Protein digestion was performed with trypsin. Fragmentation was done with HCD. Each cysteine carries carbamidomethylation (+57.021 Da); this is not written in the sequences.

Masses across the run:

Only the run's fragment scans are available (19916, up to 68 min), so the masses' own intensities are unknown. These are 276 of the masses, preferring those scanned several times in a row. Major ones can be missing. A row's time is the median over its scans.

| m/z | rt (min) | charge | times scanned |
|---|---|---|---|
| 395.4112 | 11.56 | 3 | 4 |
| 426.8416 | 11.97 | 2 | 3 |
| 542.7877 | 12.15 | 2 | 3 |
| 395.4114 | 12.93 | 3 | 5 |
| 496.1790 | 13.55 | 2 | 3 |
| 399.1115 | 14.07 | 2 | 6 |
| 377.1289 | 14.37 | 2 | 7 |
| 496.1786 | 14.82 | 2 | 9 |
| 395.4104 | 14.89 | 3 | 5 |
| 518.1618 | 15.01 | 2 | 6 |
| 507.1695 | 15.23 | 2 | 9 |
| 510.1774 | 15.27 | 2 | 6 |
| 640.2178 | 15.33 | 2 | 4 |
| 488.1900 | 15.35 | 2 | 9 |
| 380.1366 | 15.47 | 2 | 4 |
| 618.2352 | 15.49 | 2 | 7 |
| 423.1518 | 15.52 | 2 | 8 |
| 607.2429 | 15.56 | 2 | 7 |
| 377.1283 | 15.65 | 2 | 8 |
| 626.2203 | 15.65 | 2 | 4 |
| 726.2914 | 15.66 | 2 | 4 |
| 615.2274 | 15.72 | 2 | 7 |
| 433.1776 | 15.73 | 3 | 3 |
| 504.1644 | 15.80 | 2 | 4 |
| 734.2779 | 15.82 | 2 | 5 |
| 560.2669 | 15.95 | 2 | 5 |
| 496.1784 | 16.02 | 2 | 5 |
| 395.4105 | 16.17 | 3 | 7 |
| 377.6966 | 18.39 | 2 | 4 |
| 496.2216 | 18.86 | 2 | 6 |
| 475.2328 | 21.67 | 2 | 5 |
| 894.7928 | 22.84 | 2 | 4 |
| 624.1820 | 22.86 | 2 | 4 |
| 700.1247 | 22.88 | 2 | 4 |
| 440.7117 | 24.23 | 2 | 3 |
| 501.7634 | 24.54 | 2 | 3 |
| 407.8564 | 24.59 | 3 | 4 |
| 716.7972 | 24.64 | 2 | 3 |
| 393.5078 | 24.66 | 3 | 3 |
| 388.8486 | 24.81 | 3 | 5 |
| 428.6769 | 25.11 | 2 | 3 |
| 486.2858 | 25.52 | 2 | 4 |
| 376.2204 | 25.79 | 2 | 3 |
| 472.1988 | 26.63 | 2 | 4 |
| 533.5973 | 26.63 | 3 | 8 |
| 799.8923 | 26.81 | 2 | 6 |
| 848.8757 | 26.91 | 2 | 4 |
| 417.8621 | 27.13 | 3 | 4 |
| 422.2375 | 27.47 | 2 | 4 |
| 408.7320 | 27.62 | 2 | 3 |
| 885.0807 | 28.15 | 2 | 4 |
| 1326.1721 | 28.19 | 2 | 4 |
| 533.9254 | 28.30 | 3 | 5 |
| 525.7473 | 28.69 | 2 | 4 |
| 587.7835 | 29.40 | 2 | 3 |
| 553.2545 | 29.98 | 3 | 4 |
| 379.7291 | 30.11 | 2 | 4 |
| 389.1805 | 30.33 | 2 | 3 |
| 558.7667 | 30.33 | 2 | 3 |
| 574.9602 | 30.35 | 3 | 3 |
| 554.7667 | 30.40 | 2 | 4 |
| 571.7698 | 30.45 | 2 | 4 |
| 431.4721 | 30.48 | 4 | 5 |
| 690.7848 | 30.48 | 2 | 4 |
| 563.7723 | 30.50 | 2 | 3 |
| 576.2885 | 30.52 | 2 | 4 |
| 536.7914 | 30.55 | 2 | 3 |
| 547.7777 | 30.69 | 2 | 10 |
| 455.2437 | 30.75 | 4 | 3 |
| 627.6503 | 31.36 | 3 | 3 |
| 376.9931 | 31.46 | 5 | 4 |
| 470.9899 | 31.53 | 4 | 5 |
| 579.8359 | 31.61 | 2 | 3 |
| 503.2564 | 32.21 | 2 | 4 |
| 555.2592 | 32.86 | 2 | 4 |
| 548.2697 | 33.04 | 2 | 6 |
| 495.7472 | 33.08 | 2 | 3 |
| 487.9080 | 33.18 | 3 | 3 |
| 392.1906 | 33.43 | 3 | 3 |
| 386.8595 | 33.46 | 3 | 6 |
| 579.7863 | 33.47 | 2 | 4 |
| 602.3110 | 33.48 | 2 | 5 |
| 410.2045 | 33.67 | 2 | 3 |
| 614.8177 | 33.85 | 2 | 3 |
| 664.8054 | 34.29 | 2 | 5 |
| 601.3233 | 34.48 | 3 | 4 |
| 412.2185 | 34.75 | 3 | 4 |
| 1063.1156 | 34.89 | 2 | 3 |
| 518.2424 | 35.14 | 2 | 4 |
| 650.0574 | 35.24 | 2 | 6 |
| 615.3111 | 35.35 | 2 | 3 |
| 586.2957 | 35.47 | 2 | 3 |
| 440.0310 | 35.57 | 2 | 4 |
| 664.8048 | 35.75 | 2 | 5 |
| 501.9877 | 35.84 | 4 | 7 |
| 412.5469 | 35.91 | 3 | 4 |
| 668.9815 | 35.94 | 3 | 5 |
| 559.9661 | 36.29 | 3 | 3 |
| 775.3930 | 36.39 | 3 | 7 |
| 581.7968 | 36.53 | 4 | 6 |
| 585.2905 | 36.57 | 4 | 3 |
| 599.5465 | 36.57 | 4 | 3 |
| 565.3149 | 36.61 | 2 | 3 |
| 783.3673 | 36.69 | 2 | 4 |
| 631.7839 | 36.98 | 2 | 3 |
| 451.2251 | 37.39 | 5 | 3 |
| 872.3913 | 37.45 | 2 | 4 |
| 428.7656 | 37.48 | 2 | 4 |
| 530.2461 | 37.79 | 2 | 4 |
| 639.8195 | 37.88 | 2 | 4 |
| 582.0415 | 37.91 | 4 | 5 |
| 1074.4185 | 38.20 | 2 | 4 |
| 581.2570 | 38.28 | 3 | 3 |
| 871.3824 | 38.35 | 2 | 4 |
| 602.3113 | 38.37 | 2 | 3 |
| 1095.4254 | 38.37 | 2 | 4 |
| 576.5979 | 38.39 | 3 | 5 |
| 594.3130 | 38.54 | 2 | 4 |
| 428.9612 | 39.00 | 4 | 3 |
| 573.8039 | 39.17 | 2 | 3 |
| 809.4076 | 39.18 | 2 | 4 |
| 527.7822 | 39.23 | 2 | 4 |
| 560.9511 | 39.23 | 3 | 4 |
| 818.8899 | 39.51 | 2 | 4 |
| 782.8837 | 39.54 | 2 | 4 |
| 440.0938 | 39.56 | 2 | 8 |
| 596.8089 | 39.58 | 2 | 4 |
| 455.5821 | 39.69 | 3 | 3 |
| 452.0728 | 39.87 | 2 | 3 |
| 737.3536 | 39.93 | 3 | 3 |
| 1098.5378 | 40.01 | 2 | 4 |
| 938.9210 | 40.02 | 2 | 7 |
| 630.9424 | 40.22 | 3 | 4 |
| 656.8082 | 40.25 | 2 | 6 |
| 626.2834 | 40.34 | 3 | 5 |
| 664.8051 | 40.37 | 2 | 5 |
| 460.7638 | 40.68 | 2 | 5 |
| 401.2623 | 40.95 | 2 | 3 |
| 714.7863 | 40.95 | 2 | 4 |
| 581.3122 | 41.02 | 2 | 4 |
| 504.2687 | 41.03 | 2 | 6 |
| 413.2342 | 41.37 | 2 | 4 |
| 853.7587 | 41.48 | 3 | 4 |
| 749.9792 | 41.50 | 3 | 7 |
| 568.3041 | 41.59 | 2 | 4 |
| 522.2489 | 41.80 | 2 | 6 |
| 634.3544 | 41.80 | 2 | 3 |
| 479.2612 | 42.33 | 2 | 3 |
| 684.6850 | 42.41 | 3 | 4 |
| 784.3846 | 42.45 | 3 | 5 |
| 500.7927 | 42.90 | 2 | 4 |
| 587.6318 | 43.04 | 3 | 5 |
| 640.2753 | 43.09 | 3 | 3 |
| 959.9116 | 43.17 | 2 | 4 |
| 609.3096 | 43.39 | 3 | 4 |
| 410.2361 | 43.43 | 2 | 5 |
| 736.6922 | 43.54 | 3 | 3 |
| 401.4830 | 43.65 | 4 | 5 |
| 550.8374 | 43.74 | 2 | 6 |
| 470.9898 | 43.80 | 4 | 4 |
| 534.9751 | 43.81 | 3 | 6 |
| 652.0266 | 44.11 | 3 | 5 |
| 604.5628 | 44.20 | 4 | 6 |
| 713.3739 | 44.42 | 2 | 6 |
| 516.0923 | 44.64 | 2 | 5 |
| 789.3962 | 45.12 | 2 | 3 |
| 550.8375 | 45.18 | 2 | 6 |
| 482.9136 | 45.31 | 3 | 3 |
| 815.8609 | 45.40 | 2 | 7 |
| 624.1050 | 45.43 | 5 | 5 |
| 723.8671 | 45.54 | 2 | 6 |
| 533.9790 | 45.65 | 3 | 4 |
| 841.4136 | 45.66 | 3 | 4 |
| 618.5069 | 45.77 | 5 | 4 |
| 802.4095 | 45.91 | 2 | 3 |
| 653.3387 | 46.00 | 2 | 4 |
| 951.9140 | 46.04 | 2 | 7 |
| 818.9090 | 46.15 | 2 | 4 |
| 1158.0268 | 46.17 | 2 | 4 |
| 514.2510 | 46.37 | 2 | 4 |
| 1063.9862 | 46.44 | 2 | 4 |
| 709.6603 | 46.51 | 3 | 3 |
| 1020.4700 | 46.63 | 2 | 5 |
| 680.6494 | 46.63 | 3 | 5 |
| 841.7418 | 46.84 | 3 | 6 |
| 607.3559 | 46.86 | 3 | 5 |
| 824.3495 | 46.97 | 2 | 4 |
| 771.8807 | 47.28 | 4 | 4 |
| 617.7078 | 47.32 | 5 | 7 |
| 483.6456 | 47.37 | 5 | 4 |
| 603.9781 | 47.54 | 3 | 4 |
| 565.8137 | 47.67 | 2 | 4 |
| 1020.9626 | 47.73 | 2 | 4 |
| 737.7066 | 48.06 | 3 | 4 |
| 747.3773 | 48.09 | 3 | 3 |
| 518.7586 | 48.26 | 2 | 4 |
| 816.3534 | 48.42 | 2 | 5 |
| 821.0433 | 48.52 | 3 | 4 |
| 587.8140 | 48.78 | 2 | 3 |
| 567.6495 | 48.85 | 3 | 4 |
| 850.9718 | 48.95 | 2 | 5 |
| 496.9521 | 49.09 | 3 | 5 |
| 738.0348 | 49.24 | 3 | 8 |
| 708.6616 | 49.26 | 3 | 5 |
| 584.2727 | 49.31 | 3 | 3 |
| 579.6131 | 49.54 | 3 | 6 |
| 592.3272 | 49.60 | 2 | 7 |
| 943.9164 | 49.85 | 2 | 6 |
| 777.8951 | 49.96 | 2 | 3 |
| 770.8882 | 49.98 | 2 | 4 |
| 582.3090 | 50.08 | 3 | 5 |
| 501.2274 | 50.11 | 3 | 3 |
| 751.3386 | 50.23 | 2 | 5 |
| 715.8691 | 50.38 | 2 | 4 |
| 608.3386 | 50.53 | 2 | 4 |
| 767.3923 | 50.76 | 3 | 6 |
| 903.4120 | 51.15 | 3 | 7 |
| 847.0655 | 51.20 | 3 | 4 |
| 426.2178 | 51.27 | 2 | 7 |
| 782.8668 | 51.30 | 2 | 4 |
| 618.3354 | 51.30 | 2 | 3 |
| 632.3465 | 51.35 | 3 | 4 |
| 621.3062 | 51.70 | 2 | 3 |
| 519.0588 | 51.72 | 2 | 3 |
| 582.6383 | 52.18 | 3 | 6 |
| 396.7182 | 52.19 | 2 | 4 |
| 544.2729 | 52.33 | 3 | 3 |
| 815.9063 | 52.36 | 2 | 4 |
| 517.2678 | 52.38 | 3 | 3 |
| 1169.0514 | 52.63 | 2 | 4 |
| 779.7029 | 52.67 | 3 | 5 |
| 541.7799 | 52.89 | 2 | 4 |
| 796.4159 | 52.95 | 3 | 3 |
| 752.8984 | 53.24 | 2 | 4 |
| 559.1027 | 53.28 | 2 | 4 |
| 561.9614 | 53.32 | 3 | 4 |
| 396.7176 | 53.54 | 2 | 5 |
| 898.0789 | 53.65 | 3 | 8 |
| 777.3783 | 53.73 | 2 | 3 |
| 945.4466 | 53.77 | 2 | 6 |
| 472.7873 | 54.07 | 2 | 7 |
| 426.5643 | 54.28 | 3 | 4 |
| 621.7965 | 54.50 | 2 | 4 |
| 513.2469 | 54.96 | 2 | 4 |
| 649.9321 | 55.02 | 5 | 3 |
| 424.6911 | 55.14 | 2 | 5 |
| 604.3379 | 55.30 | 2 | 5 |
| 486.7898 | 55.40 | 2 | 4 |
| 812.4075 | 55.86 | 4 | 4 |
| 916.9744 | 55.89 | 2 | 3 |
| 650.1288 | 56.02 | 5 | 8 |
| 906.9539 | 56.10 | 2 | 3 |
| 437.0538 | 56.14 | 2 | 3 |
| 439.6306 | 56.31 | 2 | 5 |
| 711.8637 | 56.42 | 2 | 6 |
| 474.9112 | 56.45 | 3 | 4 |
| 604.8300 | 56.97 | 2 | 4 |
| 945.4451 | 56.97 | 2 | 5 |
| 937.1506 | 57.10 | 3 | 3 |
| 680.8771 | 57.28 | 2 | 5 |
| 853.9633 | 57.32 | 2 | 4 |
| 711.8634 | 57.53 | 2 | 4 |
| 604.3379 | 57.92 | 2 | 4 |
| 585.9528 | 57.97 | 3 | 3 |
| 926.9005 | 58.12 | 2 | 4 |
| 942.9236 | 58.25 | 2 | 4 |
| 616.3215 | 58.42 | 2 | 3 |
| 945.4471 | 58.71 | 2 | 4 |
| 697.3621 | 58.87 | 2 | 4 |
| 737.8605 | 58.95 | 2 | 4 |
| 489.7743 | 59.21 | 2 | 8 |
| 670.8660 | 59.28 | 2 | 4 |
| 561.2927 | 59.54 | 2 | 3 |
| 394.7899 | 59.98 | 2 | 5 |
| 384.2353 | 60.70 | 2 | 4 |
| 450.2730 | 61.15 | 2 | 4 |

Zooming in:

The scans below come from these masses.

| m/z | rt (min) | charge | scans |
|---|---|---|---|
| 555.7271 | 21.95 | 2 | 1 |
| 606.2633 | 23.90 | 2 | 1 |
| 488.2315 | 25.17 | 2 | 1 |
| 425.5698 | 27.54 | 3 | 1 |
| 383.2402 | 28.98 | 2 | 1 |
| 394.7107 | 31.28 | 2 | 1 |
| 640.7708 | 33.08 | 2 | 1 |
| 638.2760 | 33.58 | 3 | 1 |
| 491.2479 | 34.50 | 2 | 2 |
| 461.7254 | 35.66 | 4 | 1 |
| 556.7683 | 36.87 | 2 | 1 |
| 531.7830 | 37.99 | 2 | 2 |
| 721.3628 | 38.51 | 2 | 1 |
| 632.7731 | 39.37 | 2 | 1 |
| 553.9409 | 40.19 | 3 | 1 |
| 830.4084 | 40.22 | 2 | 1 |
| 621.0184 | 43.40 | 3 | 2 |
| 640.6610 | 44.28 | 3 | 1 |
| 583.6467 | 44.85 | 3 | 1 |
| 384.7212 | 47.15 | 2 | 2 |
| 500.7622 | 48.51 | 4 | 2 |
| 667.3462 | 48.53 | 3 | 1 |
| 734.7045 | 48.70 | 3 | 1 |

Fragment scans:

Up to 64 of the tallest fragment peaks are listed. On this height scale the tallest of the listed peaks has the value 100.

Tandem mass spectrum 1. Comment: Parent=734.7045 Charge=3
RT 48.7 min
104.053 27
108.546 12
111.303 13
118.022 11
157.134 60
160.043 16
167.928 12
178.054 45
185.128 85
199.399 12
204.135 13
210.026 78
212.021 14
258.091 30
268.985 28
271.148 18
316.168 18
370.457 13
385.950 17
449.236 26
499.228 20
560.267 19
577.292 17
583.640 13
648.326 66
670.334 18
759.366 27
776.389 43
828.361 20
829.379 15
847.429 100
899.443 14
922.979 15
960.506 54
Candidates, best first:
1. AIMPCIQ(+0.98)GRDVIAQAQSGTGK 0.80
2. AIMPCIQGRDVIAQAQSGTGK with an M+1 precursor 0.10
Identified fragments (best match):
847.429 y9
185.128 b2
648.326 y7
157.134 a2
960.506 y10
776.389 y8
258.091 internal PC
759.366 y8-17
104.053 imm. M
449.236 y5
560.267 y6-17
316.168 b3
577.292 y6
204.135 y2

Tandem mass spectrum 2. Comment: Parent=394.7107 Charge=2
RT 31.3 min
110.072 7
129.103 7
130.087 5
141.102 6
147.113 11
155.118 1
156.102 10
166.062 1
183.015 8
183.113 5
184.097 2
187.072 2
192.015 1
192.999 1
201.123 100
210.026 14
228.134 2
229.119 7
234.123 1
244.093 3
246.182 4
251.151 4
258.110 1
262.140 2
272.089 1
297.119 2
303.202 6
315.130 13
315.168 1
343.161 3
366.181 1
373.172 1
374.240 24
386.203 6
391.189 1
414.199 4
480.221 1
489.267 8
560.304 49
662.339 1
Candidates, best first:
1. DIADAGVK 0.99
Identified fragments:
201.123 a2
560.304 y6
374.240 y4
315.130 internal ADAG
147.113 y1
489.267 y5
229.119 b2
129.103 y1-18
303.202 y3
130.087 y1-17
246.182 y2
244.093 internal DAG
343.161 internal DAGV
187.072 internal AD
228.134 internal AGV
258.110 internal ADA

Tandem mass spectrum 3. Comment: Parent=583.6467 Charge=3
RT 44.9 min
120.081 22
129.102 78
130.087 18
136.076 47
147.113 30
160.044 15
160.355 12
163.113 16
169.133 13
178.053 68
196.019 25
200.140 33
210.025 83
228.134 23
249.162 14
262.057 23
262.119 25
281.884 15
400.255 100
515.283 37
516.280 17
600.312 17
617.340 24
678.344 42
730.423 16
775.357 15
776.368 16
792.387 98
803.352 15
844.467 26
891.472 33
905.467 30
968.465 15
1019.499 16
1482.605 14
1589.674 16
Candidates, best first:
1. LKNFNLNINYDGPVK 0.99
Identified fragments:
400.255 y4
792.387 y7
129.102 y1-18
136.076 imm. Y
678.344 y6
515.283 y5
200.140 internal NL-28
147.113 y1
905.467 y8
844.467 b7
262.119 internal NF
617.340 b5
228.134 internal NL
120.081 imm. F
130.087 y1-17
600.312 b5-17
730.423 b6
775.357 y7-17

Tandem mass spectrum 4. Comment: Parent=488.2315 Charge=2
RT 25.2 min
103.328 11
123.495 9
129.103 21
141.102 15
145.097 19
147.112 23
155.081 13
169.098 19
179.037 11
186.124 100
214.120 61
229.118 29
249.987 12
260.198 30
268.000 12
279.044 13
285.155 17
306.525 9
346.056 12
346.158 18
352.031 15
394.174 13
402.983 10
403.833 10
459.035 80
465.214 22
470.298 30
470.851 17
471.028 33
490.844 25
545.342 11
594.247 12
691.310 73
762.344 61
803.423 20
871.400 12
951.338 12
Candidates, best first:
1. NVAPEACSK 0.99
Identified fragments:
186.124 a2
691.310 y6
762.344 y7
214.120 b2
147.112 y1
465.214 y4
129.103 y1-18
169.098 internal AP
346.158 y6^2
285.155 b3
141.102 internal AP-28
394.174 y3
594.247 y5

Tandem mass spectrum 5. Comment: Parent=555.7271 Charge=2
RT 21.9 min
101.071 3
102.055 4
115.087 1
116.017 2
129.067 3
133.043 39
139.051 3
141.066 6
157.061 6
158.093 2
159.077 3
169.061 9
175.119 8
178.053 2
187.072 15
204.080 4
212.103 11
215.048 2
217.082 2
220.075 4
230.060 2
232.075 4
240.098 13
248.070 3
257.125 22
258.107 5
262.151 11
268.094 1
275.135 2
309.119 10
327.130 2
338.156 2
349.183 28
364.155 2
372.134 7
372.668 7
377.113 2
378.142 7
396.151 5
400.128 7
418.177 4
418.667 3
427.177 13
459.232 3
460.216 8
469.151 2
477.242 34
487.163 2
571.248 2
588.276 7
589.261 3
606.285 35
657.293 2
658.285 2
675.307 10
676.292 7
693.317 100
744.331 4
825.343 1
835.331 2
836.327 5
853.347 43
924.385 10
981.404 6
Candidates, best first:
1. EGACSEQSSR 0.99
Identified fragments:
693.317 y6
853.347 y7
133.043 imm. C(cam)
606.285 y5
477.242 y4
349.183 y3
187.072 b2
240.098 b3-18
427.177 y7^2
262.151 y2
924.385 y8
675.307 y6-18
169.061 b2-18
175.119 y1
460.216 y4-17
676.292 y6-17
400.128 b4-18
588.276 y5-18
981.404 y9
836.327 y7-17
258.107 b3
232.075 internal AC
418.177 y7-18^2
102.055 a1
204.080 internal AC-28
220.075 internal CS-28
589.261 y5-17
101.071 imm. Q
459.232 y4-18
159.077 a2
248.070 internal CS
129.067 internal GA
418.667 y7-17^2
338.156 y6-18^2
835.331 y7-18
158.093 y1-17
377.113 internal CSE
217.082 internal SE
487.163 b5-18
230.060 internal CS-18

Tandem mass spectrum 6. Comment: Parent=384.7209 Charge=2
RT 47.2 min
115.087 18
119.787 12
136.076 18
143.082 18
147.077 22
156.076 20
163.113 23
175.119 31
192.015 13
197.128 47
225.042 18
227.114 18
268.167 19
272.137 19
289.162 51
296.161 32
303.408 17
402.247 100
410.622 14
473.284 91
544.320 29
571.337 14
Candidates, best first:
1. (-17.03)-QLAALNR 0.99
Identified fragments:
402.247 y3
473.284 y4
289.162 y2
197.128 a2
296.161 b3
175.119 y1
544.320 y5
268.167 a3
272.137 y2-17
115.087 internal AA-28
143.082 internal AA

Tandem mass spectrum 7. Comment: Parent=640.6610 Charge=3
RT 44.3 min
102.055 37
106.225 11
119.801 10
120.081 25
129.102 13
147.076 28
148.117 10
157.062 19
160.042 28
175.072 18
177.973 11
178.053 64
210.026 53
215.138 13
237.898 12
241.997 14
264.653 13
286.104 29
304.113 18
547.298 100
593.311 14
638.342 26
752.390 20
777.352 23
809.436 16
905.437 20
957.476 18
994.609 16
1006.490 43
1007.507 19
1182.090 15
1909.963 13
Candidates, best first:
1. SSEIEVGLVTKDDPQFR 0.99
Identified fragments:
547.298 y4
1006.490 y8
102.055 imm. E
286.104 b3-18
147.076 a2
638.342 y11^2
120.081 imm. F
777.352 y6
905.437 y7
752.390 y13^2
157.062 b2-18
175.072 b2
304.113 b3

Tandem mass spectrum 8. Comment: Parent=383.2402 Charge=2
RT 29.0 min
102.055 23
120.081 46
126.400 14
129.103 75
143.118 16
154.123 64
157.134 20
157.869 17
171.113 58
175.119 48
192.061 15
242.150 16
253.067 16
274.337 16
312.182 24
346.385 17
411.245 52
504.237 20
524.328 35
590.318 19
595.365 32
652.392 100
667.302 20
Candidates, best first:
1. LGALVHR 0.99
Identified fragments:
652.392 y6
171.113 b2
411.245 y3
175.119 y1
524.328 y4
595.365 y5
312.182 y2
143.118 a2
242.150 b3

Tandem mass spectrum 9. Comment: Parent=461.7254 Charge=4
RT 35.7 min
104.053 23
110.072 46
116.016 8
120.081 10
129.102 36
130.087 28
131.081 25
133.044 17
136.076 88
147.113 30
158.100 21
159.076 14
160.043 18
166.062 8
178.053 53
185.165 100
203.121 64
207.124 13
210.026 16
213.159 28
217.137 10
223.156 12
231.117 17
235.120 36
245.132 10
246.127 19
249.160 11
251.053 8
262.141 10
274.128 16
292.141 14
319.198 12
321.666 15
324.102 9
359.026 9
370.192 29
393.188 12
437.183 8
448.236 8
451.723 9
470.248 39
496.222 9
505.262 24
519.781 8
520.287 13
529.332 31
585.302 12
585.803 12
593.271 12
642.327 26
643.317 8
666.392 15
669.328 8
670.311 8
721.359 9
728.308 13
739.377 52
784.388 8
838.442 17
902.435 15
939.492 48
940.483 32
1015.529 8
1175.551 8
Candidates, best first:
1. TGPHIYCIYPHGSVDK 0.99
Identified fragments:
136.076 imm. Y
739.377 y7
110.072 imm. H
129.102 y1-18
147.113 y1
370.192 y7^2
130.087 y1-17
642.327 y6
131.081 a2
505.262 y5
133.044 imm. C(cam)
902.435 y8
321.666 y6^2
292.141 internal GPH
159.076 b2
393.188 b4
593.271 internal PHGSVD
262.141 y2
721.359 y7-18
451.723 y8^2
670.311 b11^2
1015.529 y9
437.183 internal IYC
448.236 y4
1175.551 y10
669.328 b6

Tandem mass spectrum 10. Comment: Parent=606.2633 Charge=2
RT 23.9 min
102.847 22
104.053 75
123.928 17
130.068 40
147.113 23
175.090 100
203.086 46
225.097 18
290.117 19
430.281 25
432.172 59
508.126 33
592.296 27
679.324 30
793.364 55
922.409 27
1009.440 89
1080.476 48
Candidates, best first:
1. MASENSSQETK 0.99
Identified fragments:
175.090 a2
1009.440 y9
104.053 imm. M
432.172 internal SSQE
793.364 y7
1080.476 y10
203.086 b2
679.324 y6
592.296 y5
922.409 y8
147.113 y1
290.117 b3

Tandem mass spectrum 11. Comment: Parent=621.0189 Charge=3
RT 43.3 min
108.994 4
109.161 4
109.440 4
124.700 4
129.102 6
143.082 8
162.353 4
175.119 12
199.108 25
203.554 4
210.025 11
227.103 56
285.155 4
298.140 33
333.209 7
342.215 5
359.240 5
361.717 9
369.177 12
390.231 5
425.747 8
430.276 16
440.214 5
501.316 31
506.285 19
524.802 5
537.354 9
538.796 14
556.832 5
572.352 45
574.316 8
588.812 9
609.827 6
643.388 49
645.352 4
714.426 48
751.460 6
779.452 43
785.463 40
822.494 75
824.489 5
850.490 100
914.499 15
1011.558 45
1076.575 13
Candidates, best first:
1. RPALVAGGGAPEAAAAAALAR 0.99
Identified fragments:
850.490 b10
822.494 a10
227.103 internal PE
643.388 y7
714.426 y8
1011.558 y11
572.352 y6
779.452 b9
785.463 y9
298.140 internal APE
501.316 y5
199.108 internal PE-28
506.285 y11^2
430.276 y4
914.499 y10
538.796 b12^2
1076.575 b12
369.177 internal APEA
175.119 y1
537.354 b5
361.717 b8^2
574.316 b13^2
143.082 internal AA
425.747 b10^2
333.209 b7^2
609.827 b14^2
751.460 a9
390.231 b9^2
342.215 y3-17
359.240 y3
440.214 internal PEAAA
285.155 internal VAGG
645.352 b15^2

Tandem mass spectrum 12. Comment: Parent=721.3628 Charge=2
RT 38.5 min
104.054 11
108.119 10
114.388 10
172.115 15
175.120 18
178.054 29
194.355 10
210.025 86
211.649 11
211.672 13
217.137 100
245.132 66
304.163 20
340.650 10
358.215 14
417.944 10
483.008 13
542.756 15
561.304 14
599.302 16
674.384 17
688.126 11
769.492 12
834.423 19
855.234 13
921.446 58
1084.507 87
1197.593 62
Candidates, best first: unidentified

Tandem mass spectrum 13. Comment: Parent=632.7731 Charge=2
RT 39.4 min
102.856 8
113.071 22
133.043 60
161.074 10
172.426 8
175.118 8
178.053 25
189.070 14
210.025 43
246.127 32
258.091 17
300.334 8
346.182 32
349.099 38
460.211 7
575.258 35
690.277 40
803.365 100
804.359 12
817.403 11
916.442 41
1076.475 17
Candidates, best first:
1. GMCILDNDGNR 0.99
Identified fragments:
803.365 y7
133.043 imm. C(cam)
916.442 y8
690.277 y6
349.099 b3
575.258 b5
346.182 y3
1076.475 y9
189.070 b2
161.074 a2
175.118 y1

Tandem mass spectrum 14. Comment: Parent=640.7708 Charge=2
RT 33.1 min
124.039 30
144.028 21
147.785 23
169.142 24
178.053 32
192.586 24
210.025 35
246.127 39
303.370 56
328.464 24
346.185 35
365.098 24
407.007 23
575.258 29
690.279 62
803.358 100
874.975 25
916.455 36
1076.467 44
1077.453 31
Against scan 13, the neutral mass is about 16.00 Da heavier. The peaks in common include scan 13's y3, y6, y7, y8 and y9. Moved by the same mass: scan 13's b3 to 365.098.
Candidates, best first:
1. GM(+15.99)CILDNDGNR 0.99
Identified fragments:
803.358 y7
690.279 y6
1076.467 y9
916.455 y8
346.185 y3
575.258 y5
365.098 b3

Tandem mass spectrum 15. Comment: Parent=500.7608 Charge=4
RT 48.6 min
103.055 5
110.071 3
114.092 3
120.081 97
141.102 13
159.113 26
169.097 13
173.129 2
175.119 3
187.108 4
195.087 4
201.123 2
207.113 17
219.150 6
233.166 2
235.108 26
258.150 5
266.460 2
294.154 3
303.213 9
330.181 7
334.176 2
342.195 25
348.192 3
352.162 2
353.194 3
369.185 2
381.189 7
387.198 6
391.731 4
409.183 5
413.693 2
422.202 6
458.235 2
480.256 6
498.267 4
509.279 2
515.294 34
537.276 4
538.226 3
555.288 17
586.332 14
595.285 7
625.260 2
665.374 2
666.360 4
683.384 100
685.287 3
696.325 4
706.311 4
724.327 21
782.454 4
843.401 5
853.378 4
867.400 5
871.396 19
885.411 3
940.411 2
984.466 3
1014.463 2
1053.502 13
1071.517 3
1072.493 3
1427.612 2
Candidates, best first:
1. SVGHVDEFLSFVPAPDRK 0.99
Identified fragments:
683.384 y6
120.081 imm. F
515.294 y4
159.113 a2
235.108 internal SF
342.195 y6^2
724.327 b7
871.396 b8
207.113 internal SF-28
586.332 y5
1053.502 b10-18
169.097 b2-18
303.213 y2
330.181 internal FLS-18
595.285 b6
381.189 b4
480.256 b5
843.401 a8
409.183 internal GHVD
258.150 y4^2
391.731 y7^2
666.360 y6-17
187.108 b2
853.378 b8-18
537.276 internal PAPDR
498.267 y4-17
706.311 b7-18
195.087 internal GH
782.454 y7
1071.517 b10
294.154 internal VGH
110.071 imm. H
353.194 a4
348.192 internal FLS
665.374 y6-18
334.176 internal SFV
201.123 internal LS
173.129 internal LS-28
352.162 internal HVD

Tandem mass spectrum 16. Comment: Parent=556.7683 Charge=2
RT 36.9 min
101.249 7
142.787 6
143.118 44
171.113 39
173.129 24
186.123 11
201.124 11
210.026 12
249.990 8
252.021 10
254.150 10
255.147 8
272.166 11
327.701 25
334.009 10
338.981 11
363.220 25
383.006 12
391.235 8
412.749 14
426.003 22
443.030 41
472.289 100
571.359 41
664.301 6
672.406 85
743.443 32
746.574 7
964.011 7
Candidates, best first: unknown

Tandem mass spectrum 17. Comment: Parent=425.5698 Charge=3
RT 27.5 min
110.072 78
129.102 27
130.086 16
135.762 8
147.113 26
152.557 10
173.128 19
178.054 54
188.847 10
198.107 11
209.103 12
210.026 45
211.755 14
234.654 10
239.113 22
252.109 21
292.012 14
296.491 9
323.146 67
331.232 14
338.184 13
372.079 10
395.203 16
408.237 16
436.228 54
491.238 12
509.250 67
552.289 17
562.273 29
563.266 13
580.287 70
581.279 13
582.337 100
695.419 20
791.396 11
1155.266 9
Candidates, best first:
1. HTVGNALGGHAIK 0.99
Identified fragments:
582.337 y6
110.072 imm. H
580.287 b6
323.146 internal GGHA
509.250 b5
562.273 b6-18
129.102 y1-18
147.113 y1
239.113 b2
252.109 internal GGH
695.419 y7
552.289 a6
395.203 b4
130.086 y1-17
331.232 y3
338.184 b3
563.266 b6-17
209.103 internal HA
491.238 b5-18
198.107 b4^2
234.654 y4^2

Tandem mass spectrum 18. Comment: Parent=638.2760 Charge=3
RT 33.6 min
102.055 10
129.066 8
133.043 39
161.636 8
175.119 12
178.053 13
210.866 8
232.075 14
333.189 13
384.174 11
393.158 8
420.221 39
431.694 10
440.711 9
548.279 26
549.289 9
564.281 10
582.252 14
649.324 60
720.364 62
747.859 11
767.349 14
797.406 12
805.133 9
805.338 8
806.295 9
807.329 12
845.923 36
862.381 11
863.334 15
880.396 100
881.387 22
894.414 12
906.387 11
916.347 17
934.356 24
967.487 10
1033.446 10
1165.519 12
Candidates, best first:
1. GASGSCEVDAVCATQSGTR 0.99
Identified fragments:
880.396 y8
720.364 y7
649.324 y6
133.043 imm. C(cam)
420.221 y4
548.279 y5
934.356 b10
916.347 b10-18
863.334 b9
232.075 internal CA
333.189 y3
175.119 y1
1165.519 y11
862.381 y8-18
102.055 imm. E
431.694 y8-18^2
129.066 b2

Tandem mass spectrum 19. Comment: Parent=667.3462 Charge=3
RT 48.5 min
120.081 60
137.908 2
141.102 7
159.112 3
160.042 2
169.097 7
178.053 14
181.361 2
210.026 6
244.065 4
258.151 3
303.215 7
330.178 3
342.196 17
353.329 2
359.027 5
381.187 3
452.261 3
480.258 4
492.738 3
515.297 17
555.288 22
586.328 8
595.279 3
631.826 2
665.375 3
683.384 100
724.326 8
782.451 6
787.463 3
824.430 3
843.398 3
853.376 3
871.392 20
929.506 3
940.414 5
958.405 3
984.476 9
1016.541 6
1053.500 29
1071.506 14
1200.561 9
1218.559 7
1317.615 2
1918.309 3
The same neutral mass as scan 15, at another charge and at about the same time. Recurring here: that scan's b10, y2, y4, y4^2, y5, y6, y6^2 and y7.
Candidates, best first:
1. SVGHVDEFLSFVPAPDRK 0.99
Identified fragments:
683.384 y6
120.081 imm. F
1053.500 b10-18
871.392 b8
342.196 y6^2
515.297 y4
1071.506 b10
984.476 b9
1200.561 b11-18
586.328 y5
724.326 b7
303.215 y2
169.097 b2-18
1218.559 b11
1016.541 y9
782.451 y7
480.258 b5
258.151 y4^2
452.261 a5
595.279 b6
929.506 y8
853.376 b8-18
665.375 y6-18
381.187 b4
159.112 a2
492.738 b9^2
843.398 a8

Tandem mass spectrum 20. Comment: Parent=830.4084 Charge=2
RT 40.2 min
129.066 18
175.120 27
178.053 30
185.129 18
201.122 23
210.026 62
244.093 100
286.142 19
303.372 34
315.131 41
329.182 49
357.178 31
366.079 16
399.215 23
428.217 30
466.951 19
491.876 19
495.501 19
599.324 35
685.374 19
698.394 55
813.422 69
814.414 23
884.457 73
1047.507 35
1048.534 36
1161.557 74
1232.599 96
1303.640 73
Candidates, best first:
1. AGDIAANYADVSLSHR 0.99
Identified fragments:
244.093 b3
1232.599 y11
1161.557 y10
1303.640 y12
884.457 y8
813.422 y7
698.394 y6
329.182 a4
599.324 y5
1047.507 y9
357.178 b4
428.217 b5
175.120 y1
399.215 y3
201.122 internal SL
286.142 internal GDI
185.129 internal IA
129.066 b2

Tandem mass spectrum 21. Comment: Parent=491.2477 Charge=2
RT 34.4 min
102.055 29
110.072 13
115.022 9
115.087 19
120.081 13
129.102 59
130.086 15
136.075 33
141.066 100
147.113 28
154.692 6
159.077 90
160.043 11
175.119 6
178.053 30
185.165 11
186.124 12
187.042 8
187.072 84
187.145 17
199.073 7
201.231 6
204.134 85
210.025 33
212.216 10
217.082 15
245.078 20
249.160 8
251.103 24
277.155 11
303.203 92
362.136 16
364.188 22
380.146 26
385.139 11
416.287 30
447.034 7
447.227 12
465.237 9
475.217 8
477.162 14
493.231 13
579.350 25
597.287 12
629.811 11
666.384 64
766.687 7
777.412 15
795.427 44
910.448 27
Candidates, best first:
1. ADESYIVGK 0.50
2. ADESYLVGK 0.50
Identified fragments (best match):
303.203 y3
159.077 a2
204.134 y2
187.072 b2
666.384 y6
129.102 y1-18
795.427 y7
136.075 imm. Y
416.287 y4
102.055 imm. E
147.113 y1
910.448 y8
380.146 internal ESY
579.350 y5
251.103 internal SY
364.188 internal SYI
245.078 internal DE
362.136 internal ESY-18
777.412 y7-18
217.082 internal ES
130.086 y1-17
493.231 internal ESYI
186.124 y2-18
277.155 internal YI
385.139 b4-18
249.160 internal YI-28
199.073 internal ES-18

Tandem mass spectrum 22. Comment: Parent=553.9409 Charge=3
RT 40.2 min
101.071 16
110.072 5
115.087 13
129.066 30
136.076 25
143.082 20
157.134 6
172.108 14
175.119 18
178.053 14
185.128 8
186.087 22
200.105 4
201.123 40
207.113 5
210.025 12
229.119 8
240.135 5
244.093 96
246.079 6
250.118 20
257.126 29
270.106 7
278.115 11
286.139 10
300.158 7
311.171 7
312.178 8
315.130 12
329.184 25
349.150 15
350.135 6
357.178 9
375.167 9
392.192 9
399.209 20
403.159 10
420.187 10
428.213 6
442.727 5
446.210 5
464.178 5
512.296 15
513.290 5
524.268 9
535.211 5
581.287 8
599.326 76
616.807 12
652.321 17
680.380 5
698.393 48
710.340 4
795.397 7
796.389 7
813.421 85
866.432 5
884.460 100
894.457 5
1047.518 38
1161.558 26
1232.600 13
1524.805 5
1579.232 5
The same neutral mass as scan 20, at another charge and at about the same time. The peaks in common include scan 20's y3, y5, y6, y7, y8, y9, y10 and y11.
Candidates, best first:
1. AGDIAANYADVSLSHR 0.99
Identified fragments:
884.460 y8
244.093 b3
813.421 y7
599.326 y5
698.393 y6
201.123 internal SL
1047.518 y9
129.066 b2
257.126 internal AAN
1161.558 y10
136.076 imm. Y
329.184 a4
186.087 internal AN
143.082 internal AA
250.118 internal NY-28
399.209 y3
175.119 y1
652.321 y12^2
101.071 a2
512.296 y4
349.150 internal ANY
1232.600 y11
115.087 internal AA-28
616.807 y11^2
278.115 internal NY
420.187 internal AANY
286.139 internal GDI
524.268 y9^2
357.178 b4
312.178 y2
229.119 internal DI
185.128 internal IA
581.287 y10^2
300.158 internal DIA
796.389 y7-17
428.213 b5
157.134 internal IA-28
350.135 internal YAD
464.178 internal NYAD
442.727 y8^2
680.380 y6-18
110.072 imm. H
200.105 y3^2

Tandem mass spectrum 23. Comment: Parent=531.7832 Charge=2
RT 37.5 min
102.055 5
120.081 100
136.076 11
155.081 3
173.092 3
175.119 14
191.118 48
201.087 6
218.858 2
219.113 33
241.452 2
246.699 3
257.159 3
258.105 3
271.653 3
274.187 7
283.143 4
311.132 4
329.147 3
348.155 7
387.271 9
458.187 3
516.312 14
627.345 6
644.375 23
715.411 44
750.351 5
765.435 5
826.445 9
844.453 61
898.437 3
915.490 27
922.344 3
Candidates, best first:
1. FAEAQEIVR 0.99
Identified fragments:
120.081 imm. F
844.453 y7
191.118 a2
715.411 y6
219.113 b2
915.490 y8
644.375 y5
516.312 y4
175.119 y1
387.271 y3
826.445 y7-18
274.187 y2
348.155 b3
201.087 internal AE
627.345 y5-17
102.055 imm. E
311.132 internal EAQ-18
329.147 internal EAQ
458.187 internal EAQE
173.092 internal AE-28
257.159 y2-17

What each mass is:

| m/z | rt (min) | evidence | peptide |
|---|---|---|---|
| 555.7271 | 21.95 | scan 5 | EGACSEQSSR |
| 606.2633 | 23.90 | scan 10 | MASENSSQETK |
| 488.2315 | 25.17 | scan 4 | NVAPEACSK |
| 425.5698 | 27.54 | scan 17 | HTVGNALGGHAIK |
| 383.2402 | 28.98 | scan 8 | LGALVHR |
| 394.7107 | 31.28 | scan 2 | DIADAGVK |
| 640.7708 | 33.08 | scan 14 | GM(+15.99)CILDNDGNR |
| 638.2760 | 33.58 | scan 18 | GASGSCEVDAVCATQSGTR |
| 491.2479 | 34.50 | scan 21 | ADESYIVGK (I or L uncertain) |
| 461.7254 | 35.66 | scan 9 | TGPHIYCIYPHGSVDK |
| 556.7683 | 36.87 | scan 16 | no label |
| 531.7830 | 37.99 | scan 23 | FAEAQEIVR |
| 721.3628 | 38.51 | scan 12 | no label |
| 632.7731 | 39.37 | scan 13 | GMCILDNDGNR |
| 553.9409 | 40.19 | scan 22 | AGDIAANYADVSLSHR |
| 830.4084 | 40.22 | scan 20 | AGDIAANYADVSLSHR |
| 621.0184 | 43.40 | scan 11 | RPALVAGGGAPEAAAAAALAR |
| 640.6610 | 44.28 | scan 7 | SSEIEVGLVTKDDPQFR |
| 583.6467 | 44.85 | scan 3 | LKNFNLNINYDGPVK |
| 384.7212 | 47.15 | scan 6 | (-17.03)-QLAALNR |
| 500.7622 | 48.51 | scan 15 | SVGHVDEFLSFVPAPDRK |
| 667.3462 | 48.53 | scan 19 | SVGHVDEFLSFVPAPDRK |
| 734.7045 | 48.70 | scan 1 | AIMPCIQ(+0.98)GRDVIAQAQSGTGK (uncertain) |